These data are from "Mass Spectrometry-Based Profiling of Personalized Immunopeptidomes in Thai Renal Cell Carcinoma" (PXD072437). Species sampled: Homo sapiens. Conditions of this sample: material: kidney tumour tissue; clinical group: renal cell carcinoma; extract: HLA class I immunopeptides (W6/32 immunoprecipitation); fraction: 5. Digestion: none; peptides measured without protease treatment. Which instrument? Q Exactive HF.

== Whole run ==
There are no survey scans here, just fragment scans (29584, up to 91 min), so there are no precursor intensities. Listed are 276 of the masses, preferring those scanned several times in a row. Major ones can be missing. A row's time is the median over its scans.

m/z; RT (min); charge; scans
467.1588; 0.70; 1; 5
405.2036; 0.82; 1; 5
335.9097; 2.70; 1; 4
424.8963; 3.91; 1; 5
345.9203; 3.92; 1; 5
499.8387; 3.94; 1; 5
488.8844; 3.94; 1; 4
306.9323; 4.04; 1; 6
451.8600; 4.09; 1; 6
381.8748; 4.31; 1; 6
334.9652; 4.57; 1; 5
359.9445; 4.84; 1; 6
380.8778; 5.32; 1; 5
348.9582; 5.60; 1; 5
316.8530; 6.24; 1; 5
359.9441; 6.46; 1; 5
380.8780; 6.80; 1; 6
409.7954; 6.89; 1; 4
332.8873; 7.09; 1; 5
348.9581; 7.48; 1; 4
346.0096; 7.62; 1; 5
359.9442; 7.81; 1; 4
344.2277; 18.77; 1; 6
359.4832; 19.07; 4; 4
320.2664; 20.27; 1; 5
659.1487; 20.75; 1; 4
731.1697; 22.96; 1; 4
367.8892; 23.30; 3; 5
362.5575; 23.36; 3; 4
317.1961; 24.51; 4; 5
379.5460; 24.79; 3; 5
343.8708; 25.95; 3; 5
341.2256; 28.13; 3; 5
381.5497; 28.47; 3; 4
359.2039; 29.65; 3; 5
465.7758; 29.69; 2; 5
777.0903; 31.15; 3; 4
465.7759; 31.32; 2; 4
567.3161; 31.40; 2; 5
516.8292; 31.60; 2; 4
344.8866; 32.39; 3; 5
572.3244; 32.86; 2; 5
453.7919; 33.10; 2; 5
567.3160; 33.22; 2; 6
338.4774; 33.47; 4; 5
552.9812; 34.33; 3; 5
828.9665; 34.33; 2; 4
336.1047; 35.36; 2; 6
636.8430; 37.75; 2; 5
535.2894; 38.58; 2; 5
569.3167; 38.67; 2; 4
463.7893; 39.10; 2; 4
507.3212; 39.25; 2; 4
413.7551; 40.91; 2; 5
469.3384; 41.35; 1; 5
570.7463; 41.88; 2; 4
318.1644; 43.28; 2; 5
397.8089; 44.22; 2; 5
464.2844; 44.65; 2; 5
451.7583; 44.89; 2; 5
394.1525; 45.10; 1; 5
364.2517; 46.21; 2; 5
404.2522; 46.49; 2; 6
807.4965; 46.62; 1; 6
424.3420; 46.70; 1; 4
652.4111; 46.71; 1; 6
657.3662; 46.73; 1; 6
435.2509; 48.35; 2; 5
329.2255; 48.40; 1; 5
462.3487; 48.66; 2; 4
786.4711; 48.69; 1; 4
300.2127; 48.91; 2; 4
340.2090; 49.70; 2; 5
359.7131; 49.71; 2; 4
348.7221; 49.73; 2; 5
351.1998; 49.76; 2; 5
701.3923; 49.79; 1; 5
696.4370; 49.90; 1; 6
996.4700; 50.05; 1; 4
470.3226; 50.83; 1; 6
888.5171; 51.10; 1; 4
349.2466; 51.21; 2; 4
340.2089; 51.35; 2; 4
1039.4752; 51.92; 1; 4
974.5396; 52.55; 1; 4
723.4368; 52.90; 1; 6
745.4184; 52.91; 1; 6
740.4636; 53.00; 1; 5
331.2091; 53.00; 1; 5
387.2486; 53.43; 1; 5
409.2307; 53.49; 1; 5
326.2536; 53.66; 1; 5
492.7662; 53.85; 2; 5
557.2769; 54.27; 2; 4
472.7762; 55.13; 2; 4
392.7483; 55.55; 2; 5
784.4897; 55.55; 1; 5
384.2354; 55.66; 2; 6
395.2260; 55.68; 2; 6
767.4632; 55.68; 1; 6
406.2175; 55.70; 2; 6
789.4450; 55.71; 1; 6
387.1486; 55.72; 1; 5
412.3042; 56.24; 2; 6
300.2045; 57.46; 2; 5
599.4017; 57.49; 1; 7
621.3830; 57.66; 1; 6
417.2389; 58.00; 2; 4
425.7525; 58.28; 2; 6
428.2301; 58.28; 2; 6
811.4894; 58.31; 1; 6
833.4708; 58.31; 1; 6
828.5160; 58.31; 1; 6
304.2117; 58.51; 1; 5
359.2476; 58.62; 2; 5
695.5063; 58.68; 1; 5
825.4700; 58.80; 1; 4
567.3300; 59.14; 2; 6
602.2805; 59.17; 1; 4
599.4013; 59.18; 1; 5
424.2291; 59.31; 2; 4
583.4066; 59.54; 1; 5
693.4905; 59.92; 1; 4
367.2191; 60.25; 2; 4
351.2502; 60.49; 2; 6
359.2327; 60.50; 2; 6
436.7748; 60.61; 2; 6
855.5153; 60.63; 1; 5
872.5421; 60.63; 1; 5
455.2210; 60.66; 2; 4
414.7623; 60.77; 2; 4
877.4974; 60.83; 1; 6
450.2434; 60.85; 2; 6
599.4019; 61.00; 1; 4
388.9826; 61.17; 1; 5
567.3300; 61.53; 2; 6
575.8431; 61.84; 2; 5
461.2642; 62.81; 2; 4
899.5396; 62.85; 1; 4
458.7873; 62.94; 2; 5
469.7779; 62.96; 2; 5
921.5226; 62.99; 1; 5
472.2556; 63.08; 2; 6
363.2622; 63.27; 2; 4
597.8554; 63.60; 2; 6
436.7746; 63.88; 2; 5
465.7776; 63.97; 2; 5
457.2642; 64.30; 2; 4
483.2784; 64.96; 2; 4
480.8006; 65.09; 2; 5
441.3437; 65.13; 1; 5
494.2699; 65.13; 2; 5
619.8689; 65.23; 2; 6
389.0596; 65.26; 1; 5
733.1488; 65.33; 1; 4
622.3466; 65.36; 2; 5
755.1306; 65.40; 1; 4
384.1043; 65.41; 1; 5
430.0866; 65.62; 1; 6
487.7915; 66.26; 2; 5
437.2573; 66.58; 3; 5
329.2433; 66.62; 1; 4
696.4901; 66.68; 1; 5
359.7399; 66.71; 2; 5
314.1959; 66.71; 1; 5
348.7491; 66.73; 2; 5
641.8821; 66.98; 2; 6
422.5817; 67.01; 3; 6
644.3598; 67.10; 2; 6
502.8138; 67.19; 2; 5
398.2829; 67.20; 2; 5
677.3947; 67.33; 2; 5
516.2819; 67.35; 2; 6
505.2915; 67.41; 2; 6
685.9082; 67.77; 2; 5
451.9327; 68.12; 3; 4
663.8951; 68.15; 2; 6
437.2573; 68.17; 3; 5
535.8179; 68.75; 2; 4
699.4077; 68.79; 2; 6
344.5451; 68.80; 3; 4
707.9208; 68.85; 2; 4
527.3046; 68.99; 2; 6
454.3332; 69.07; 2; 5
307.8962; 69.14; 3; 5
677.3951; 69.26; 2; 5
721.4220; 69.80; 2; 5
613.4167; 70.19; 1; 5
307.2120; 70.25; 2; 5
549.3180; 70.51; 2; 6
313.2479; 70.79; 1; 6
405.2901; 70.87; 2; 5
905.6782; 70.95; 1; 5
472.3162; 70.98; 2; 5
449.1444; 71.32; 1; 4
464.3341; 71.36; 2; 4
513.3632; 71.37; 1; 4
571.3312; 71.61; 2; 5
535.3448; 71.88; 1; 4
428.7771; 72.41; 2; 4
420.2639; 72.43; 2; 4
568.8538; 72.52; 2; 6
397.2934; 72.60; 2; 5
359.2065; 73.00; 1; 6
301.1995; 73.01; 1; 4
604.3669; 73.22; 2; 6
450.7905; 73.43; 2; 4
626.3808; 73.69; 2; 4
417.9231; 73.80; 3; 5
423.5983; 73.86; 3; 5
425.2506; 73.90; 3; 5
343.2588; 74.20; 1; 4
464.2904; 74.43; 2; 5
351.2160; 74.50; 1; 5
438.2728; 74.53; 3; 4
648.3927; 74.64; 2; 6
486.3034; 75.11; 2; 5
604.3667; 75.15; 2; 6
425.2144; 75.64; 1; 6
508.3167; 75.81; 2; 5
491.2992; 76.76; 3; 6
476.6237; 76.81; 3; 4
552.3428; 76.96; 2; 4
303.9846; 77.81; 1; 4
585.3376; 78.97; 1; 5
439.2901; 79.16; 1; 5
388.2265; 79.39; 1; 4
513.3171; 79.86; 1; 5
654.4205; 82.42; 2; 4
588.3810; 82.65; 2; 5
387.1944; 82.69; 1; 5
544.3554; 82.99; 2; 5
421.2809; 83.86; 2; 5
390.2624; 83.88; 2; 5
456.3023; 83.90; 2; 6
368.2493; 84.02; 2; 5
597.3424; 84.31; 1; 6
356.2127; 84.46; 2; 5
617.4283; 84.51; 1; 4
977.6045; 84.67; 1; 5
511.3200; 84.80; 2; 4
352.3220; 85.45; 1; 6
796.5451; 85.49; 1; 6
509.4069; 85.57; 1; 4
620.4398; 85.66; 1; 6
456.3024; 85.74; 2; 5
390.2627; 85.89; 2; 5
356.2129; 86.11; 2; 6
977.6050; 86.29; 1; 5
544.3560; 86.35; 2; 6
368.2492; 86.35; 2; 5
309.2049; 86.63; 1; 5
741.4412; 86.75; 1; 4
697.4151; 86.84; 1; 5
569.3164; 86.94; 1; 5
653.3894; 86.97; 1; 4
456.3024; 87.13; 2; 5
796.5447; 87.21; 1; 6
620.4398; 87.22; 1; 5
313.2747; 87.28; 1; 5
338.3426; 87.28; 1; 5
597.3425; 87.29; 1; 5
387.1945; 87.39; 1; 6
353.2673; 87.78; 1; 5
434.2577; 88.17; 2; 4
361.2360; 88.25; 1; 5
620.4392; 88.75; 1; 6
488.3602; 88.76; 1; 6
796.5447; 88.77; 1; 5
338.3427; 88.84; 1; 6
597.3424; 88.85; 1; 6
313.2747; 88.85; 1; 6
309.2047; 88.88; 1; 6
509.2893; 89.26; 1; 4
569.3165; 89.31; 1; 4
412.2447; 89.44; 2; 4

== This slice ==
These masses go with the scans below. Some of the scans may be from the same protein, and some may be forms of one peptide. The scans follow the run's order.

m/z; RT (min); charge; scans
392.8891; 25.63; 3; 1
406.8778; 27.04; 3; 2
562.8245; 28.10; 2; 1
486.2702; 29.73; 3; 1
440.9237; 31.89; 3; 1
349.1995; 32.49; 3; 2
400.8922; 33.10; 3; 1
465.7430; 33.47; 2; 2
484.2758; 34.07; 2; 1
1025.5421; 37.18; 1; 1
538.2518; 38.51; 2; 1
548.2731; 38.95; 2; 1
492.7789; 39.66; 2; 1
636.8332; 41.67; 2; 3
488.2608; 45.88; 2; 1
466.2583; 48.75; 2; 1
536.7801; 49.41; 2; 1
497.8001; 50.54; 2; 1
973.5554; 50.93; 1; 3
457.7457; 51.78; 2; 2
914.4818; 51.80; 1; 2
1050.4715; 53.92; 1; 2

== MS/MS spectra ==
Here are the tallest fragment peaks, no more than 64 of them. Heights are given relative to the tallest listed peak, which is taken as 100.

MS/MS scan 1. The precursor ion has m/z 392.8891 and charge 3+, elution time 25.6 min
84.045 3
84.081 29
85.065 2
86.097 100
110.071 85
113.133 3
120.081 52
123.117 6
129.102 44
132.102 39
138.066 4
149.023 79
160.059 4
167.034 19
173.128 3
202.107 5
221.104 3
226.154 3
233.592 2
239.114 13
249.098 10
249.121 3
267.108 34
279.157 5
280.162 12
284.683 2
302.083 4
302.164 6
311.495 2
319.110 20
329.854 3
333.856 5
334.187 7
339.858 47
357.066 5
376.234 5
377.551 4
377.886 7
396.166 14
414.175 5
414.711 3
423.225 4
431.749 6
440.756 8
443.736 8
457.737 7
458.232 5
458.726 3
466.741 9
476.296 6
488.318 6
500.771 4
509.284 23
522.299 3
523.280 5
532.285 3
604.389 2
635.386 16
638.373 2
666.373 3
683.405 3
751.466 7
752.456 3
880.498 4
Leading candidate: HEFKFRSIL
Conf.: high, 99%
Protein: Aminopeptidase B (RNPEP, Q9H4A4)
Annotation: 84.045 (immonium E-H2O) | 84.081 (immonium K-NH3) | 86.097 (immonium L/I) | 110.071 (immonium H) | 120.081 (immonium F) | 132.102 (y(1)) | 239.114 (a(2)) | 249.098 (b(2)-H2O) | 267.108 (b(2)) | 396.166 (b(3)-H2O) | 414.175 (b(3)) | 414.711 (b(6)-NH3++) | 423.225 (b(6)++) | 457.737 (b(7)-H2O++) | 458.232 (b(7)-NH3++) | 466.741 (b(7)++) | 488.318 (y(4)) | 523.280 (b(8)++) | 635.386 (y(5))

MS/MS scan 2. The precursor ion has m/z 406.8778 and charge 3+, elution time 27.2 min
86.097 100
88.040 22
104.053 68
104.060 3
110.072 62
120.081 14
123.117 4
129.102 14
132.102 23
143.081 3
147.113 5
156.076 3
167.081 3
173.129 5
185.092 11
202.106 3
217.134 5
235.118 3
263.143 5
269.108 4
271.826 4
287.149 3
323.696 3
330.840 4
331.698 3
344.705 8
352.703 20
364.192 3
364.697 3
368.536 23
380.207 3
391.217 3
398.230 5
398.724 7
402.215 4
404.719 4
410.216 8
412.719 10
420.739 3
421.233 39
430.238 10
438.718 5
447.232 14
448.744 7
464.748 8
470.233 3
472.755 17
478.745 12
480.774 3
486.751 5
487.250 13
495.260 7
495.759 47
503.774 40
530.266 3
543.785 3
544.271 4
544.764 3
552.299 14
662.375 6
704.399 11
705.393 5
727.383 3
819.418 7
Leading candidate: DPFRFRHMI
Conf.: high, 99%
Protein: Rho guanine nucleotide exchange factor TIAM1 (TIAM1, Q13009)
Annotation: 86.097 (immonium L/I) | 88.040 (a(1)) | 104.053 (immonium M) | 110.072 (immonium H) | 120.081 (immonium F) | 132.102 (y(1)) | 185.092 (a(2)) | 263.143 (y(2)) | 269.108 (int. HM) | 368.536 (y(8)+++) | 410.216 (b(6)++) | 430.238 (y(6)++) | 470.233 (b(7)-NH3++) | 478.745 (b(7)++) | 495.260 (y(7)-NH3++) | 503.774 (y(7)++) | 543.785 (y(8)-NH3++) | 544.271 (b(8)++) | 552.299 (y(8)++) | 704.399 (int. PFRFR) | 819.418 (b(6))

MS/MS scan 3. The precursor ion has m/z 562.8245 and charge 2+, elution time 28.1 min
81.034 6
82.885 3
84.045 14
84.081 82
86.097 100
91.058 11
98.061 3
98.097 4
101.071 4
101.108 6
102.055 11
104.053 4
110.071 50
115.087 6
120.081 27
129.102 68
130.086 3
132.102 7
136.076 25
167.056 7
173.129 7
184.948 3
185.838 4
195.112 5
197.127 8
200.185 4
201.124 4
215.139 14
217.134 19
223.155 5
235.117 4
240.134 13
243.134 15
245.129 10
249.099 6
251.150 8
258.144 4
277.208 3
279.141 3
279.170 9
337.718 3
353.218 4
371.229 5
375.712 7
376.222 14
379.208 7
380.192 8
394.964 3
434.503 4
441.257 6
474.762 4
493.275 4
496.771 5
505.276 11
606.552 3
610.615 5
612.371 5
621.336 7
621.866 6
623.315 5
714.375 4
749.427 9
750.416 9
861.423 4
Leading candidate: KELLQHPFL
Conf.: medium, 80%
Protein: Serine/threonine-protein kinase PAK 3 (PAK3, O75914) (or a close relative), if the peptide is right
Annotation: 84.045 (immonium E-H2O) | 84.081 (immonium K-NH3) | 86.097 (immonium L/I) | 101.071 (immonium Q) | 101.108 (a(1)) | 102.055 (immonium E) | 110.071 (immonium H) | 120.081 (immonium F) | 132.102 (y(1)) | 240.134 (b(2)-H2O) | 258.144 (b(2)) | 279.170 (y(2)) | 353.218 (b(3)-H2O) | 371.229 (b(3)) | 376.222 (y(3)) | 379.208 (int. LQH) | 612.371 (b(5)) | 749.427 (b(6))

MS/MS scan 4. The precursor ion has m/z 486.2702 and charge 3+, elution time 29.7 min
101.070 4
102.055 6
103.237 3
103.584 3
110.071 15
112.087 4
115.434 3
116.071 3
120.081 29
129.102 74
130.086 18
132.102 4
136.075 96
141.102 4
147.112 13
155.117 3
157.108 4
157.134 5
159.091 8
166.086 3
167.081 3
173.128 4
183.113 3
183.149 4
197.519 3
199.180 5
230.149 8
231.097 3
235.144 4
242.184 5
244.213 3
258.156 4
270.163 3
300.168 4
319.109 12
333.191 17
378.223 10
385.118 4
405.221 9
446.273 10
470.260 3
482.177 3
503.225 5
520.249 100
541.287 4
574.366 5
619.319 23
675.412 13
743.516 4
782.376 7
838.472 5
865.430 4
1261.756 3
Leading candidate: RTFDVYTKLWK
Conf.: high, 99%
Protein: Protein SCAI (SCAI, Q8N9R8)
Annotation: 112.087 (immonium R-NH3) | 120.081 (immonium F) | 129.102 (y(1)-H2O) | 130.086 (y(1)-NH3) | 136.075 (immonium Y) | 147.112 (y(1)) | 159.091 (immonium W) | 230.149 (int. TK) | 242.184 (int. KL) | 258.156 (b(2)) | 300.168 (int. LW) | 333.191 (y(2)) | 405.221 (b(3)) | 446.273 (y(3)) | 503.225 (b(4)-NH3) | 520.249 (b(4)) | 574.366 (y(4)) | 619.319 (b(5)) | 675.412 (y(5)) | 782.376 (b(6)) | 838.472 (y(6)) | 865.430 (b(7)-H2O)

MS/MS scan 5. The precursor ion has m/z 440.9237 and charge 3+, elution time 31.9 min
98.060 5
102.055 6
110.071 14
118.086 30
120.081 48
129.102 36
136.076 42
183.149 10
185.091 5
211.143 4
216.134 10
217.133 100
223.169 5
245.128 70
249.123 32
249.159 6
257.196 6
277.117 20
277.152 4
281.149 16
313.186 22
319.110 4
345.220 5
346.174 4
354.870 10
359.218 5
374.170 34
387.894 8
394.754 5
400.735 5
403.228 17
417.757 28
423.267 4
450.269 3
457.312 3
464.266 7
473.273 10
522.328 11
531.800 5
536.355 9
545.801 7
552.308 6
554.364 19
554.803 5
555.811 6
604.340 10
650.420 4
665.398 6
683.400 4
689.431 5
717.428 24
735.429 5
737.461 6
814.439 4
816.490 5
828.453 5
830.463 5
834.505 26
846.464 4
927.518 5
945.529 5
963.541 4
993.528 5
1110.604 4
Leading candidate: LPFEPSKKLYV
Conf.: high, 99%
Protein: Protein ECT2 (ECT2, Q9H8V3)
Annotation: 102.055 (immonium E) | 118.086 (y(1)) | 120.081 (immonium F) | 136.076 (immonium Y) | 183.149 (a(2)) | 211.143 (b(2)) | 281.149 (y(2)) | 313.186 (int. PSK) | 374.170 (int. PFE) | 403.228 (y(10)+++) | 417.757 (y(7)++) | 457.312 (int. SKKL) | 464.266 (b(8)++) | 473.273 (y(8)-H2O++) | 522.328 (y(4)) | 554.364 (int. PSKKL) | 555.811 (y(9)++) | 604.340 (y(10)++) | 650.420 (y(5)) | 717.428 (int. PSKKLY) | 737.461 (y(6)) | 816.490 (y(7)-H2O) | 834.505 (y(7)) | 927.518 (b(8)) | 945.529 (y(8)-H2O) | 963.541 (y(8)) | 1110.604 (y(9))

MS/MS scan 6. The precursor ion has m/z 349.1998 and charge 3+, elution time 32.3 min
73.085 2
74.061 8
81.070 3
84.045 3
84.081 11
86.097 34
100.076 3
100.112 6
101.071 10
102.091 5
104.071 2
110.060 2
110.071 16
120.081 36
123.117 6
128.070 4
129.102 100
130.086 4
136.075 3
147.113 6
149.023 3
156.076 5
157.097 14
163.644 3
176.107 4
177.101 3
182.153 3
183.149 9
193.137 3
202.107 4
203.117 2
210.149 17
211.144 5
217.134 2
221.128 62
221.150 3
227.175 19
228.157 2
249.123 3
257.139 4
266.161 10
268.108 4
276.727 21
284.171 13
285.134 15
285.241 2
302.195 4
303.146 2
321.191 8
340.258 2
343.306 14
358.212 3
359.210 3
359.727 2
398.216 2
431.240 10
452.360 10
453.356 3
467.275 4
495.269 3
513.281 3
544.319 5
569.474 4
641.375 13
Leading candidate: GVTFPIFHK
Conf.: high, 99%
Protein: Probable glutathione peroxidase 8 (GPX8, Q8TED1)
Annotation: 74.061 (y(1)++) | 84.081 (immonium K-NH3) | 86.097 (immonium L/I) | 110.071 (immonium H) | 120.081 (immonium F) | 129.102 (a(2)) | 130.086 (y(1)-NH3) | 147.113 (y(1)) | 157.097 (b(2)) | 183.149 (int. PI-CO) | 211.144 (int. PI) | 221.128 (int. TF-CO) | 249.123 (int. TF) | 257.139 (int. FH-CO) | 266.161 (y(2)-H2O) | 284.171 (y(2)) | 285.134 (int. FH) | 321.191 (y(5)++) | 358.212 (int. FPI) | 398.216 (int. IFH) | 431.240 (y(3)) | 495.269 (int. PIFH) | 544.319 (y(4)) | 641.375 (y(5))

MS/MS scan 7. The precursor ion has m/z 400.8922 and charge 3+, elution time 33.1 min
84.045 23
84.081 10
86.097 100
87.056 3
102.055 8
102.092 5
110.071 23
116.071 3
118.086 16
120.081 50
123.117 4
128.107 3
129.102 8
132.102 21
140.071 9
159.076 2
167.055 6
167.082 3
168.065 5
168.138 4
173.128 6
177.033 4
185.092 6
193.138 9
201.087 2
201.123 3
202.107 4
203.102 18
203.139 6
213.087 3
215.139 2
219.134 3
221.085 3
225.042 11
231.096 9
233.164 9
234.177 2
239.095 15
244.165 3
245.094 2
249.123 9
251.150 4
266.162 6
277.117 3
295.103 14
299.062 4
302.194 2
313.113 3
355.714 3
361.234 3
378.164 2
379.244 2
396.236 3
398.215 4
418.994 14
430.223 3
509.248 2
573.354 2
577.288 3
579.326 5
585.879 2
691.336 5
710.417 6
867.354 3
Leading candidate: TEFIHKLEAL
Conf.: fairly high, 95%
Protein: Mitoguardin 1 (MIGA1, Q8NAN2)
Annotation: 84.045 (immonium E-H2O) | 84.081 (immonium K-NH3) | 86.097 (immonium L/I) | 102.055 (immonium E) | 110.071 (immonium H) | 120.081 (immonium F) | 132.102 (y(1)) | 201.087 (int. EA) | 203.102 (a(2)) | 203.139 (y(2)) | 213.087 (b(2)-H2O) | 231.096 (b(2)) | 249.123 (int. EF-CO) | 251.150 (int. IH) | 266.162 (int. HK) | 277.117 (int. EF) | 355.714 (y(6)++) | 378.164 (b(3)) | 379.244 (int. IHK) | 398.215 (int. FIH) | 573.354 (y(5)) | 710.417 (y(6))

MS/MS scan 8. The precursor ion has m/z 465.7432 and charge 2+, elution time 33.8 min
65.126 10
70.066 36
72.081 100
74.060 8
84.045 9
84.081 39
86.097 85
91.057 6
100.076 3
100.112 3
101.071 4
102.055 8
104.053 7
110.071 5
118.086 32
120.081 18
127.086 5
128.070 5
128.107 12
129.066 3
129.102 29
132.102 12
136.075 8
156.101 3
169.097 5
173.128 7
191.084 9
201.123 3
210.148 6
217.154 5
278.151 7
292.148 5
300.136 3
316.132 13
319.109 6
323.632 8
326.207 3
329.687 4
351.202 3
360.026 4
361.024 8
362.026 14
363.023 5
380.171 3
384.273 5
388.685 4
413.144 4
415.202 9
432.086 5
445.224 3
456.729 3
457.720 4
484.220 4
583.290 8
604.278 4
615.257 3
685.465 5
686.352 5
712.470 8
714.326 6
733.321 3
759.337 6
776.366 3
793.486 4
Leading candidate: VPAM(ox)PAMVV
Conf.: fairly high, 95%
Protein: Unconventional myosin-XVB (MYO15B, Q96JP2)
Annotation: 70.066 (immonium P) | 72.081 (immonium V) | 100.076 (y(1)-H2O) | 104.053 (immonium M) | 118.086 (y(1)) | 217.154 (y(2)) | 300.136 (int. PAM) | 316.132 (int. PAM(ox)) | 351.202 (b(4)-CH4SO) | 415.202 (b(4)) | 484.220 (int. PAM(ox)PA) | 583.290 (b(6)) | 714.326 (b(7))

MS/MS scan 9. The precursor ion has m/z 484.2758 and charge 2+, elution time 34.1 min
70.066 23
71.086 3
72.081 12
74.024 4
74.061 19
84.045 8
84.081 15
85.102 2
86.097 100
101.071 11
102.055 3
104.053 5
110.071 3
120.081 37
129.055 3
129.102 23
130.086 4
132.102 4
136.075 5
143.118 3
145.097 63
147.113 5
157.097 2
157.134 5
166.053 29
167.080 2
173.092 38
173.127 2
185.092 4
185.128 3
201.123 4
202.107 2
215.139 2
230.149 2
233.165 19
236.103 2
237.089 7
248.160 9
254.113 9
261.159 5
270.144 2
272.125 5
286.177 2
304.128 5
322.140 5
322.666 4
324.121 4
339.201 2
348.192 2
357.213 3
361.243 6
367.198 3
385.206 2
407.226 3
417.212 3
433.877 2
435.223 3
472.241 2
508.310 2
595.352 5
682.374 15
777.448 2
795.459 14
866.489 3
Leading candidate: TALSSFLTK
Conf.: high, 99%
Protein: Myb-binding protein 1A (MYBBP1A, Q9BQG0)
Annotation: 74.061 (a(1)) | 84.081 (immonium K-NH3) | 86.097 (immonium L/I) | 120.081 (immonium F) | 129.102 (y(1)-H2O) | 130.086 (y(1)-NH3) | 145.097 (a(2)) | 147.113 (y(1)) | 157.134 (int. AL-CO) | 173.092 (b(2)) | 173.127 (int. LS-CO) | 185.128 (int. AL) | 201.123 (int. LS) | 215.139 (int. LT) | 230.149 (y(2)-H2O) | 233.165 (int. FL-CO) | 248.160 (y(2)) | 261.159 (int. FL) | 286.177 (b(3)) | 304.128 (int. SSF-H2O) | 322.140 (int. SSF) | 348.192 (int. SFL) | 361.243 (y(3)) | 435.223 (int. LSSF) | 508.310 (y(4)) | 682.374 (y(6)) | 777.448 (y(7)-H2O) | 795.459 (y(7)) | 866.489 (y(8))

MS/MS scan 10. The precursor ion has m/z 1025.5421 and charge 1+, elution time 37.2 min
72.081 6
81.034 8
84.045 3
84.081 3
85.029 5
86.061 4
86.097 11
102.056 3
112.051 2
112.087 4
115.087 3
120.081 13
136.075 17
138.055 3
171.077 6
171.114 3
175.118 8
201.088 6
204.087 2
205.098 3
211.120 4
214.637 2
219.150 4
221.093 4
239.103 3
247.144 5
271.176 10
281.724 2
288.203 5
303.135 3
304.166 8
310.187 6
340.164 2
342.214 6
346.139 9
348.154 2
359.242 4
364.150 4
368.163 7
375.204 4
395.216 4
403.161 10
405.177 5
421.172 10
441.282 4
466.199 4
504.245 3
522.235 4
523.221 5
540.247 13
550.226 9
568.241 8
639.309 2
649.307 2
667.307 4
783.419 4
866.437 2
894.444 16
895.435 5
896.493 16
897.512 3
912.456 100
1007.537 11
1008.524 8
Leading candidate: EAYGFVARI
Conf.: high, 99%
Protein: von Willebrand factor (VWF, P04275)
Annotation: 72.081 (immonium V) | 84.045 (immonium E-H2O) | 86.097 (immonium L/I) | 102.056 (a(1)) | 112.087 (immonium R-NH3) | 120.081 (immonium F) | 136.075 (immonium Y) | 201.088 (b(2)) | 288.203 (y(2)) | 304.166 (int. GFV) | 359.242 (y(3)) | 364.150 (b(3)) | 368.163 (int. YGF) | 375.204 (int. GFVA) | 403.161 (b(4)-H2O) | 421.172 (b(4)) | 441.282 (y(4)-NH3) | 540.247 (a(5)) | 550.226 (b(5)-H2O) | 568.241 (b(5)) | 649.307 (b(6)-H2O) | 667.307 (b(6)) | 894.444 (b(8)) | 896.493 (y(8)) | 1007.537 (prec-H2O) | 1008.524 (prec-NH3)

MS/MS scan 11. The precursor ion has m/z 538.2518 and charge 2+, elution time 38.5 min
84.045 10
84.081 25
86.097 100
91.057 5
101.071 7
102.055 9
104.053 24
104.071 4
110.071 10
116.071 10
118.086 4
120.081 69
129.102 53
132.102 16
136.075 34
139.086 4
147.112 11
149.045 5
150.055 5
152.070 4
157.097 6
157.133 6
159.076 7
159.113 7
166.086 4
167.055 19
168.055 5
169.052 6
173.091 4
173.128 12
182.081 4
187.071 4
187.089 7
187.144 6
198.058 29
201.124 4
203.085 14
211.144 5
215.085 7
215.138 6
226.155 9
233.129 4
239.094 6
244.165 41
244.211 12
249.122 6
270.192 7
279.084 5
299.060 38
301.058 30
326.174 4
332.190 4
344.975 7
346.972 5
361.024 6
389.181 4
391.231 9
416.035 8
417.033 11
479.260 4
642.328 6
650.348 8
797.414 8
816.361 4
Leading candidate: M(ox)MFSATFPK
Conf.: fairly high, 85%
Alternative assignments: MM(ox)FSATFPK - very low, 15%
The fragments leave the site open.
Protein: ATP-dependent RNA helicase DDX3X (DDX3X, O00571) (or a close relative)
Annotation, assuming the first: 84.081 (immonium K-NH3) | 104.053 (immonium M) | 120.081 (immonium F) | 129.102 (y(1)-H2O) | 147.112 (y(1)) | 215.085 (b(2)-CH4SO) | 226.155 (y(2)-H2O) | 244.165 (y(2)) | 279.084 (b(2)) | 391.231 (y(3)) | 650.348 (y(6)) | 797.414 (y(7))

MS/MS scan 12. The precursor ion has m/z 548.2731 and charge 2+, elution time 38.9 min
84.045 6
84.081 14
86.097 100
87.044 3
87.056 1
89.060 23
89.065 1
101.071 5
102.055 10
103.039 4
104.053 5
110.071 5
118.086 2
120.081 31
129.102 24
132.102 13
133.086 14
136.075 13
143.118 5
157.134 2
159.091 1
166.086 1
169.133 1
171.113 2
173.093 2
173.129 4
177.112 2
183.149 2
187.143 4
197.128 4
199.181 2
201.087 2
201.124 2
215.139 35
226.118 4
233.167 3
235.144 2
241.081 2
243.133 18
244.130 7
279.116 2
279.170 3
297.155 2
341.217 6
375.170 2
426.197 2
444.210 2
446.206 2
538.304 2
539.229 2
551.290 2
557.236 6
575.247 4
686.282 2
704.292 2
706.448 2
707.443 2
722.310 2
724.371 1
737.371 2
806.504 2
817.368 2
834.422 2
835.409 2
Leading candidate: AVDSAMELLF
Conf.: fairly high, 85%
Alternative assignments: LEEADKMFL - very low, 10%
More than one peptide fits the precursor and some of the fragments.
Annotation, assuming the first: 84.045 (immonium E-H2O) | 86.097 (immonium L/I) | 102.055 (immonium E) | 104.053 (immonium M) | 120.081 (immonium F) | 143.118 (a(2)) | 166.086 (y(1)) | 171.113 (b(2)) | 279.170 (y(2)) | 426.197 (b(5)-H2O) | 444.210 (b(5)) | 557.236 (b(6)-H2O) | 575.247 (b(6)) | 686.282 (b(7)-H2O) | 704.292 (b(7)) | 817.368 (b(8))

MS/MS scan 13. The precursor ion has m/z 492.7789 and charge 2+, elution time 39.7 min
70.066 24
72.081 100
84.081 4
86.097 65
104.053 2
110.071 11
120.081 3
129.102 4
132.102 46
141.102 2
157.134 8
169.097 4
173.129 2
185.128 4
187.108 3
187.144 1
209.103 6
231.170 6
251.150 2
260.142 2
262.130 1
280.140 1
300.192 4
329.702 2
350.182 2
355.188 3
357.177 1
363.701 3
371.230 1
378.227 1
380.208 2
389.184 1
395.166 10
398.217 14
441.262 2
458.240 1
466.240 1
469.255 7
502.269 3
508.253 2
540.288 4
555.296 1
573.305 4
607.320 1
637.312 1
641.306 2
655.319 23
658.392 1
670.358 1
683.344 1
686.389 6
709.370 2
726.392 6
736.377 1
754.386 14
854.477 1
Leading candidate: FLHAADVVL
Conf.: fairly high, 95%
Protein: Butyrophilin subfamily 2 member A2 (BTN2A2, Q8WVV5)
Annotation: 72.081 (immonium V) | 86.097 (immonium L/I) | 110.071 (immonium H) | 120.081 (immonium F) | 132.102 (y(1)) | 209.103 (int. HA) | 231.170 (y(2)) | 251.150 (int. LH) | 280.140 (int. HAA) | 357.177 (int. AADV) | 380.208 (b(3)-H2O) | 395.166 (int. HAAD) | 398.217 (b(3)) | 441.262 (a(4)) | 469.255 (b(4)) | 540.288 (b(5)) | 637.312 (b(6)-H2O) | 655.319 (b(6)) | 726.392 (a(7)) | 736.377 (b(7)-H2O) | 754.386 (b(7))

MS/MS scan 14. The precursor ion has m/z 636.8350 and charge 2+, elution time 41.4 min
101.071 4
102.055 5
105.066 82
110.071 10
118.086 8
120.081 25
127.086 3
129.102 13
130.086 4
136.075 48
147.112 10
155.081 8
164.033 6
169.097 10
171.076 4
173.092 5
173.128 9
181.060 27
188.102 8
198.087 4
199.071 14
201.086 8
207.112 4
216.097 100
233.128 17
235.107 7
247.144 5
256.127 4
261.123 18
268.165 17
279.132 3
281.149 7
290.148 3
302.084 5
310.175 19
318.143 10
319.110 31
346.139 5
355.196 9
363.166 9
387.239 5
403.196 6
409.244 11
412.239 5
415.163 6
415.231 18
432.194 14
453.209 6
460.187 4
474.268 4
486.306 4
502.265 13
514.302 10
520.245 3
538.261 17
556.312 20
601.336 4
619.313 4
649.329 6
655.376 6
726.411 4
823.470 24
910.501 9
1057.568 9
Leading candidate: SQFSPAVFVYK
Conf.: high, 99%
Protein: Butyrophilin subfamily 2 member A2 (BTN2A2, Q8WVV5) (or a close relative)
Annotation: 101.071 (immonium Q) | 120.081 (immonium F) | 129.102 (y(1)-H2O) | 130.086 (y(1)-NH3) | 136.075 (immonium Y) | 147.112 (y(1)) | 169.097 (int. PA) | 188.102 (a(2)) | 198.087 (b(2)-H2O) | 199.071 (b(2)-NH3) | 207.112 (int. FS-CO) | 216.097 (b(2)) | 235.107 (int. FS) | 247.144 (int. VF) | 256.127 (int. SPA) | 268.165 (int. PAV) | 310.175 (y(2)) | 346.139 (b(3)-NH3) | 355.196 (y(6)-NH3++) | 363.166 (b(3)) | 403.196 (int. FSPA) | 409.244 (y(3)) | 412.239 (y(7)++) | 415.231 (int. PAVF) | 514.302 (int. PAVFV) | 556.312 (y(4)) | 655.376 (y(5)) | 726.411 (y(6)) | 823.470 (y(7)) | 910.501 (y(8)) | 1057.568 (y(9))

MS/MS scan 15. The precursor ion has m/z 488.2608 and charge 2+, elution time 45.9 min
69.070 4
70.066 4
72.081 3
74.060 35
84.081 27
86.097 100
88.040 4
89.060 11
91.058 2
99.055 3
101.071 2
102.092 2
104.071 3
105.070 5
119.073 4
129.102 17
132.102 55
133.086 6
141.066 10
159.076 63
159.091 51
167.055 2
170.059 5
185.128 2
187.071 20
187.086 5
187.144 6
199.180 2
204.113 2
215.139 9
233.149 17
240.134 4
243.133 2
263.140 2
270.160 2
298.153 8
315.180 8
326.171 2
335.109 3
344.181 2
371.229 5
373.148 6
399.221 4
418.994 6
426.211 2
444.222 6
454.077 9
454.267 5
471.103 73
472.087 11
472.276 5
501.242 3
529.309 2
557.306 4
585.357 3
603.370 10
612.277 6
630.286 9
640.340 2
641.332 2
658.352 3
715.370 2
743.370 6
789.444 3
Leading candidate: DAWKELTI
Conf.: high, 98%
Protein: tRNA (34-2'-O)-methyltransferase regulator WDR6 (WDR6, Q9NNW5)
Annotation: 74.060 (immonium T) | 84.081 (immonium K-NH3) | 86.097 (immonium L/I) | 88.040 (a(1)) | 132.102 (y(1)) | 159.076 (a(2)) | 159.091 (immonium W) | 187.071 (b(2)) | 215.139 (y(2)-H2O) | 233.149 (y(2)) | 243.133 (int. EL) | 315.180 (int. WK) | 326.171 (int. ELT-H2O) | 344.181 (int. ELT) | 371.229 (int. KEL) | 373.148 (b(3)) | 426.211 (int. WKE-H2O) | 444.222 (int. WKE) | 472.276 (int. KELT) | 501.242 (b(4)) | 557.306 (int. WKEL) | 585.357 (y(5)-H2O) | 603.370 (y(5)) | 612.277 (b(5)-H2O) | 630.286 (b(5)) | 715.370 (a(6)) | 743.370 (b(6)) | 789.444 (y(6))

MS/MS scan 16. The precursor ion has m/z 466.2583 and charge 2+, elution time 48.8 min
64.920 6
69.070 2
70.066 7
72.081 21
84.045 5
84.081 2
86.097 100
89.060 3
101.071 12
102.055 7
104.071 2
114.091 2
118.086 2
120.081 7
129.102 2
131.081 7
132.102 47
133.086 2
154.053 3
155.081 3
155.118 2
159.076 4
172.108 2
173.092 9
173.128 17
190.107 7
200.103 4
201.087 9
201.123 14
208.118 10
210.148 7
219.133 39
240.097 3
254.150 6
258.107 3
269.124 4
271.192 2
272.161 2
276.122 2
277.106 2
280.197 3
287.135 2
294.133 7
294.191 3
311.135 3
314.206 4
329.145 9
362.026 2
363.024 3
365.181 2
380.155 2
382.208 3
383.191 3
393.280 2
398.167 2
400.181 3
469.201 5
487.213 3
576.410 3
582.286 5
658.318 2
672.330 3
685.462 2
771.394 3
Leading candidate: AEQASILSL
Conf.: fairly high, 95%
Protein: Interleukin enhancer-binding factor 2 (ILF2, Q12905)
Annotation: 84.045 (immonium E-H2O) | 86.097 (immonium L/I) | 101.071 (immonium Q) | 102.055 (immonium E) | 114.091 (y(1)-H2O) | 131.081 (int. AS-CO) | 132.102 (y(1)) | 159.076 (int. AS) | 172.108 (int. QA-CO) | 173.092 (a(2)) | 200.103 (int. QA) | 201.087 (b(2)) | 201.123 (y(2)-H2O) | 219.133 (y(2)) | 240.097 (int. EQ-H2O) | 254.150 (int. ASI-H2O) | 258.107 (int. EQ) | 269.124 (int. QAS-H2O) | 272.161 (int. ASI) | 287.135 (int. QAS) | 311.135 (b(3)-H2O) | 314.206 (y(3)-H2O) | 329.145 (b(3)) | 400.181 (b(4)) | 469.201 (b(5)-H2O) | 487.213 (b(5)) | 582.286 (b(6)-H2O)

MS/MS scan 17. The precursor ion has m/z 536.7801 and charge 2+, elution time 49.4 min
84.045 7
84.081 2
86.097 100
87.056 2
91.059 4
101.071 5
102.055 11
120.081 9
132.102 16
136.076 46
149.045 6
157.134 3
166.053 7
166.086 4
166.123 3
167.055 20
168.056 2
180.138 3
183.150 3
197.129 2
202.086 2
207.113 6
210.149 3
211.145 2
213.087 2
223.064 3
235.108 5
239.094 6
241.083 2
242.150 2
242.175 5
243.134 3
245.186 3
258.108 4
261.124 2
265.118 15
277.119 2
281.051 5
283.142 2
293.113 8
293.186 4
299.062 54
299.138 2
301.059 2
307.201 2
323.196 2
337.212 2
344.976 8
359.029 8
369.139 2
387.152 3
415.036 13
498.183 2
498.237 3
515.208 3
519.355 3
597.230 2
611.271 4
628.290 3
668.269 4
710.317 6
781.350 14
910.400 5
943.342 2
Leading candidate: QEEQLEAIL
Conf.: high, 99%
Protein: Protein ELYS (AHCTF1, Q8WYP5)
Annotation: 84.045 (immonium E-H2O) | 86.097 (immonium L/I) | 101.071 (a(1)) | 102.055 (immonium E) | 132.102 (y(1)) | 241.083 (b(2)-NH3) | 245.186 (y(2)) | 258.108 (b(2)) | 369.139 (b(3)-H2O) | 387.152 (b(3)) | 498.183 (b(4)-NH3) | 515.208 (b(4)) | 611.271 (b(5)-NH3) | 628.290 (b(5))

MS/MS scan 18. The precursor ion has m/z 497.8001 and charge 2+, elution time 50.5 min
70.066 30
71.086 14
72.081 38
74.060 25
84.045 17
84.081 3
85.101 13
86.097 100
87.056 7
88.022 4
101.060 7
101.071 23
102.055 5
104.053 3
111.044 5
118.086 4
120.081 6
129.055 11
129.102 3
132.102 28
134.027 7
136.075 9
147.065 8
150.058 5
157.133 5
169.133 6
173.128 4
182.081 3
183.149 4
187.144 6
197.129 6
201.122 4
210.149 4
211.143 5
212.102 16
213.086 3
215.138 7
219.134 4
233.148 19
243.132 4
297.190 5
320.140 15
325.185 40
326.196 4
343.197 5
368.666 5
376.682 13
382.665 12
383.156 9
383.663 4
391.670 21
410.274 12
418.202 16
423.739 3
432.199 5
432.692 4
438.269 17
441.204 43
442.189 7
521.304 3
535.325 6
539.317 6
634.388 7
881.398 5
Leading candidate: LPNIPVQTI
Conf.: high, 99%
Protein: Transferrin receptor protein 1 (TFRC, P02786)
Annotation: 70.066 (immonium P) | 72.081 (immonium V) | 74.060 (immonium T) | 84.045 (immonium Q-NH3) | 86.097 (immonium L/I) | 87.056 (immonium N) | 101.071 (immonium Q) | 132.102 (y(1)) | 169.133 (int. PV-CO) | 183.149 (a(2)) | 197.129 (int. PV) | 211.143 (b(2)) | 212.102 (int. PN) | 215.138 (y(2)-H2O) | 233.148 (y(2)) | 297.190 (a(3)) | 325.185 (b(3)) | 343.197 (y(3)-H2O) | 410.274 (a(4)) | 438.269 (b(4)) | 521.304 (int. PNIPV) | 535.325 (b(5)) | 539.317 (y(5)-H2O) | 634.388 (b(6))

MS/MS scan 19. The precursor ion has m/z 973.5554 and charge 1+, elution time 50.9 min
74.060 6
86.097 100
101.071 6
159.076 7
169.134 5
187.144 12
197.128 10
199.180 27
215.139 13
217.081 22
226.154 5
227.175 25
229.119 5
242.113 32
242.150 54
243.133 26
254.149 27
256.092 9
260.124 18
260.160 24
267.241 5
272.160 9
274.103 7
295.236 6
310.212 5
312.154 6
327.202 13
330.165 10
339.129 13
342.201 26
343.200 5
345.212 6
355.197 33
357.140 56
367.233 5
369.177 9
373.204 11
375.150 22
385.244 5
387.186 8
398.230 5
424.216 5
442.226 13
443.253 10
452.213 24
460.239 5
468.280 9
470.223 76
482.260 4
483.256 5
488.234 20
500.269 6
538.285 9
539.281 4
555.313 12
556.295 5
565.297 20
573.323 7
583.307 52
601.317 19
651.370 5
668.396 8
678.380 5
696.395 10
Leading candidate: ILDTGTIQL
Conf.: high, 99%
Protein: N-acetyltransferase 8 (NAT8, Q9UHE5)
Annotation: 74.060 (immonium T) | 86.097 (immonium L/I) | 101.071 (immonium Q) | 199.180 (a(2)) | 227.175 (b(2)) | 242.113 (int. TGT-H2O) | 242.150 (y(2)-H2O) | 254.149 (int. GTI-H2O) | 256.092 (int. DTG-H2O) | 260.124 (int. TGT) | 260.160 (y(2)) | 272.160 (int. GTI) | 274.103 (int. DTG) | 312.154 (int. LDT-H2O) | 330.165 (int. LDT) | 342.201 (b(3)) | 373.204 (int. TGTI) | 375.150 (int. DTGT) | 387.186 (int. LDTG) | 443.253 (b(4)) | 482.260 (b(5)-H2O) | 500.269 (b(5)) | 573.323 (a(6)) | 583.307 (b(6)-H2O) | 601.317 (b(6)) | 696.395 (b(7)-H2O)

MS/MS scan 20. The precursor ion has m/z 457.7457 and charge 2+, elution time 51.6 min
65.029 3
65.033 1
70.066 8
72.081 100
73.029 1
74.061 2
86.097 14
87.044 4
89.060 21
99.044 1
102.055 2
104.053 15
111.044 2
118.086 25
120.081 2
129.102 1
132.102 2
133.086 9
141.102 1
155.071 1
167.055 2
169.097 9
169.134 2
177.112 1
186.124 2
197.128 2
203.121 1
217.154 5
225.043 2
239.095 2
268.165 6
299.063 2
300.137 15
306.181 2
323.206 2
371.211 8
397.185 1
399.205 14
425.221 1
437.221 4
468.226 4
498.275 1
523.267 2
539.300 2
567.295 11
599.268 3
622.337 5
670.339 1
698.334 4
Relative to scan 8, the neutral mass is about 16.00 Da lighter. Shared peaks include scan 8's y(1) and y(2). Moved by the same mass: that scan's b(4) to 399.205, b(6) to 567.295, b(7) to 698.334.
Leading candidate: VPAMPAMVV
Conf.: high, 99%
Protein: Unconventional myosin-XVB (MYO15B, Q96JP2)
Annotation: 70.066 (immonium P) | 72.081 (immonium V) | 104.053 (immonium M) | 118.086 (y(1)) | 141.102 (int. PA-CO) | 169.097 (int. PA) | 169.134 (a(2)) | 197.128 (b(2)) | 217.154 (y(2)) | 268.165 (b(3)) | 300.137 (int. PAM) | 371.211 (a(4)) | 399.205 (b(4)) | 468.226 (int. PAMPA) | 539.300 (a(6)) | 567.295 (b(6)) | 599.268 (int. PAMPAM) | 670.339 (a(7)) | 698.334 (b(7))

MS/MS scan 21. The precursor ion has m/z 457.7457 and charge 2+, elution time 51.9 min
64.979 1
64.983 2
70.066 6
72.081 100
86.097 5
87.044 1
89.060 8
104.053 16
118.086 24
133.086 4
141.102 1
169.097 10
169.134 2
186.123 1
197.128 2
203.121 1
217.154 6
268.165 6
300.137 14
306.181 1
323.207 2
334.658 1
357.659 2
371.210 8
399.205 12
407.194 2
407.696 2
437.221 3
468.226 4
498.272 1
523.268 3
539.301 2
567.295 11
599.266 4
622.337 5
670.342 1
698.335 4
Same precursor as scan 20 and at about the same time. Recurring here: that scan's b(2), b(3), b(4), b(6), b(7), y(1) and y(2).
Leading candidate: VPAMPAMVV
Conf.: high, 99%
Protein: Unconventional myosin-XVB (MYO15B, Q96JP2)
Annotation: 70.066 (immonium P) | 72.081 (immonium V) | 104.053 (immonium M) | 118.086 (y(1)) | 141.102 (int. PA-CO) | 169.097 (int. PA) | 169.134 (a(2)) | 197.128 (b(2)) | 217.154 (y(2)) | 268.165 (b(3)) | 300.137 (int. PAM) | 371.210 (a(4)) | 399.205 (b(4)) | 468.226 (int. PAMPA) | 539.301 (a(6)) | 567.295 (b(6)) | 599.266 (int. PAMPAM) | 670.342 (a(7)) | 698.335 (b(7))

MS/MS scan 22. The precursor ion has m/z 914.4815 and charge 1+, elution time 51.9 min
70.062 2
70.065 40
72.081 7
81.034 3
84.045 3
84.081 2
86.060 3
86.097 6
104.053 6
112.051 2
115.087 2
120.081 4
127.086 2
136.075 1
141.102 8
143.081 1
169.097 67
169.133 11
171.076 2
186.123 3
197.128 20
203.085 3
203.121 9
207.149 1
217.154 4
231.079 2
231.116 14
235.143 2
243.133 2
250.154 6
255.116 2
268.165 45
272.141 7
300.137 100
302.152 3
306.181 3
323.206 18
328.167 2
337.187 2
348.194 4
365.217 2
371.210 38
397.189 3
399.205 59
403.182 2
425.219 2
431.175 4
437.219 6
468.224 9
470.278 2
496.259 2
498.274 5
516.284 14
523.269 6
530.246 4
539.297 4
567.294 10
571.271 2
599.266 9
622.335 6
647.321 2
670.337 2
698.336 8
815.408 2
Same neutral mass as scan 20, in a different charge state and at about the same time. Recurring here: that scan's b(2), b(3), b(4), b(6), b(7) and y(2).
Leading candidate: VPAMPAMVV
Conf.: high, 99%
Protein: Unconventional myosin-XVB (MYO15B, Q96JP2)
Annotation: 70.065 (immonium P) | 72.081 (immonium V) | 104.053 (immonium M) | 169.133 (a(2)) | 197.128 (b(2)) | 217.154 (y(2)) | 268.165 (b(3)) | 300.137 (int. PAM) | 302.152 (int. AMV) | 348.194 (y(3)) | 371.210 (a(4)) | 397.189 (int. PAMP) | 399.205 (b(4)) | 431.175 (int. MPAM) | 468.224 (int. PAMPA) | 496.259 (b(5)) | 516.284 (y(5)) | 539.297 (a(6)) | 567.294 (b(6)) | 599.266 (int. PAMPAM) | 647.321 (y(6)) | 670.337 (a(7)) | 698.336 (b(7)) | 815.408 (y(8))

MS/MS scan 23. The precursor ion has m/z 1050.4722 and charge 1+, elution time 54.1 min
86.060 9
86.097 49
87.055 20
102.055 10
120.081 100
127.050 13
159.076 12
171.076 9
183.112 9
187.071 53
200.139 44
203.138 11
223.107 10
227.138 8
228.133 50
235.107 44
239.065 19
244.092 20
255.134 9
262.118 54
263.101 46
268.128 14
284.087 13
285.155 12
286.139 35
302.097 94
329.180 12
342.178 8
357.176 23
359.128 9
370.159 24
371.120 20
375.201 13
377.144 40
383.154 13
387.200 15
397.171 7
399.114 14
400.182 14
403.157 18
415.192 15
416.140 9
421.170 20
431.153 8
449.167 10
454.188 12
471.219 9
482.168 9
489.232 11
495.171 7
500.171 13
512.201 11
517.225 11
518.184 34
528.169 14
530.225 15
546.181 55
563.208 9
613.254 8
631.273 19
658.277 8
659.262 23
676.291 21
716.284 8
Leading candidate: GEDFNLGDAL
Conf.: high, 99%
Protein: Keratin, type I cytoskeletal 18 (KRT18, P05783) (or a close relative)
Annotation: 86.097 (immonium L/I) | 87.055 (immonium N) | 102.055 (immonium E) | 120.081 (immonium F) | 159.076 (a(2)) | 187.071 (b(2)) | 203.138 (y(2)) | 244.092 (int. GDA) | 285.155 (int. NLG) | 286.139 (int. LGD) | 302.097 (b(3)) | 357.176 (y(4)-H2O) | 375.201 (int. FNL) | 377.144 (int. DFN) | 400.182 (int. NLGD) | 421.170 (a(4)) | 449.167 (b(4)) | 546.181 (b(5)-NH3) | 563.208 (b(5)) | 658.277 (b(6)-H2O) | 659.262 (b(6)-NH3) | 676.291 (b(6)) | 716.284 (b(7)-NH3)

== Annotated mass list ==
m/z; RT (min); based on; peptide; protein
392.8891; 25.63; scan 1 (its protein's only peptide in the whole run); HEFKFRSIL; RNPEP (rests on one peptide)
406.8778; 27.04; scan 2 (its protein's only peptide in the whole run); DPFRFRHMI; TIAM1 (rests on one peptide)
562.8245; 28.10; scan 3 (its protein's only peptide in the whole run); KELLQHPFL (uncertain); PAK3 (or a close relative), if the peptide is right (rests on one peptide)
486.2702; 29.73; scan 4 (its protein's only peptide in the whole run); RTFDVYTKLWK; SCAI (rests on one peptide)
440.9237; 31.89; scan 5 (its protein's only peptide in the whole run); LPFEPSKKLYV; ECT2 (rests on one peptide)
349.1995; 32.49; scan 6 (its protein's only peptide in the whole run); GVTFPIFHK; GPX8 (rests on one peptide)
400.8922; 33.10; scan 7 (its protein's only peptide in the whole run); TEFIHKLEAL; MIGA1 (rests on one peptide)
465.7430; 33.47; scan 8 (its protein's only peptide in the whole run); VPAM(ox)PAMVV; MYO15B (rests on one peptide)
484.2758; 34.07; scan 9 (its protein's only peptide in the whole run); TALSSFLTK; MYBBP1A (rests on one peptide)
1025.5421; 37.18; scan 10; EAYGFVARI; VWF
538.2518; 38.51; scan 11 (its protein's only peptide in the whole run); M(ox)MFSATFPK (site uncertain); DDX3X (or a close relative) (rests on one peptide)
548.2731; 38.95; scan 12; AVDSAMELLF; -
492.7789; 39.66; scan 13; FLHAADVVL; BTN2A2
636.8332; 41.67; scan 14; SQFSPAVFVYK; BTN2A2 (or a close relative)
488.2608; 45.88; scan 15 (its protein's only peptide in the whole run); DAWKELTI; WDR6 (rests on one peptide)
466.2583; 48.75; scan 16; AEQASILSL; ILF2
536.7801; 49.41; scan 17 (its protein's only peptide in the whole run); QEEQLEAIL; AHCTF1 (rests on one peptide)
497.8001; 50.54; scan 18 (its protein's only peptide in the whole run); LPNIPVQTI; TFRC (rests on one peptide)
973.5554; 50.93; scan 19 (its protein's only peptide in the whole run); ILDTGTIQL; NAT8 (rests on one peptide)
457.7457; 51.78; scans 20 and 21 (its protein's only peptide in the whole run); VPAMPAMVV; MYO15B (rests on one peptide)
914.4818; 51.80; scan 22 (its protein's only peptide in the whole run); VPAMPAMVV; MYO15B (rests on one peptide)
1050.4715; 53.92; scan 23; GEDFNLGDAL; KRT18 (or a close relative)

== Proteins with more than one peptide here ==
- Scans 13 and 14: 2 peptides of Butyrophilin subfamily 2 member A2 (BTN2A2, Q8WVV5). These scans cover residues 73-83 and 323-331 of its 523 residues. 1 of the peptides could also come from a close relative.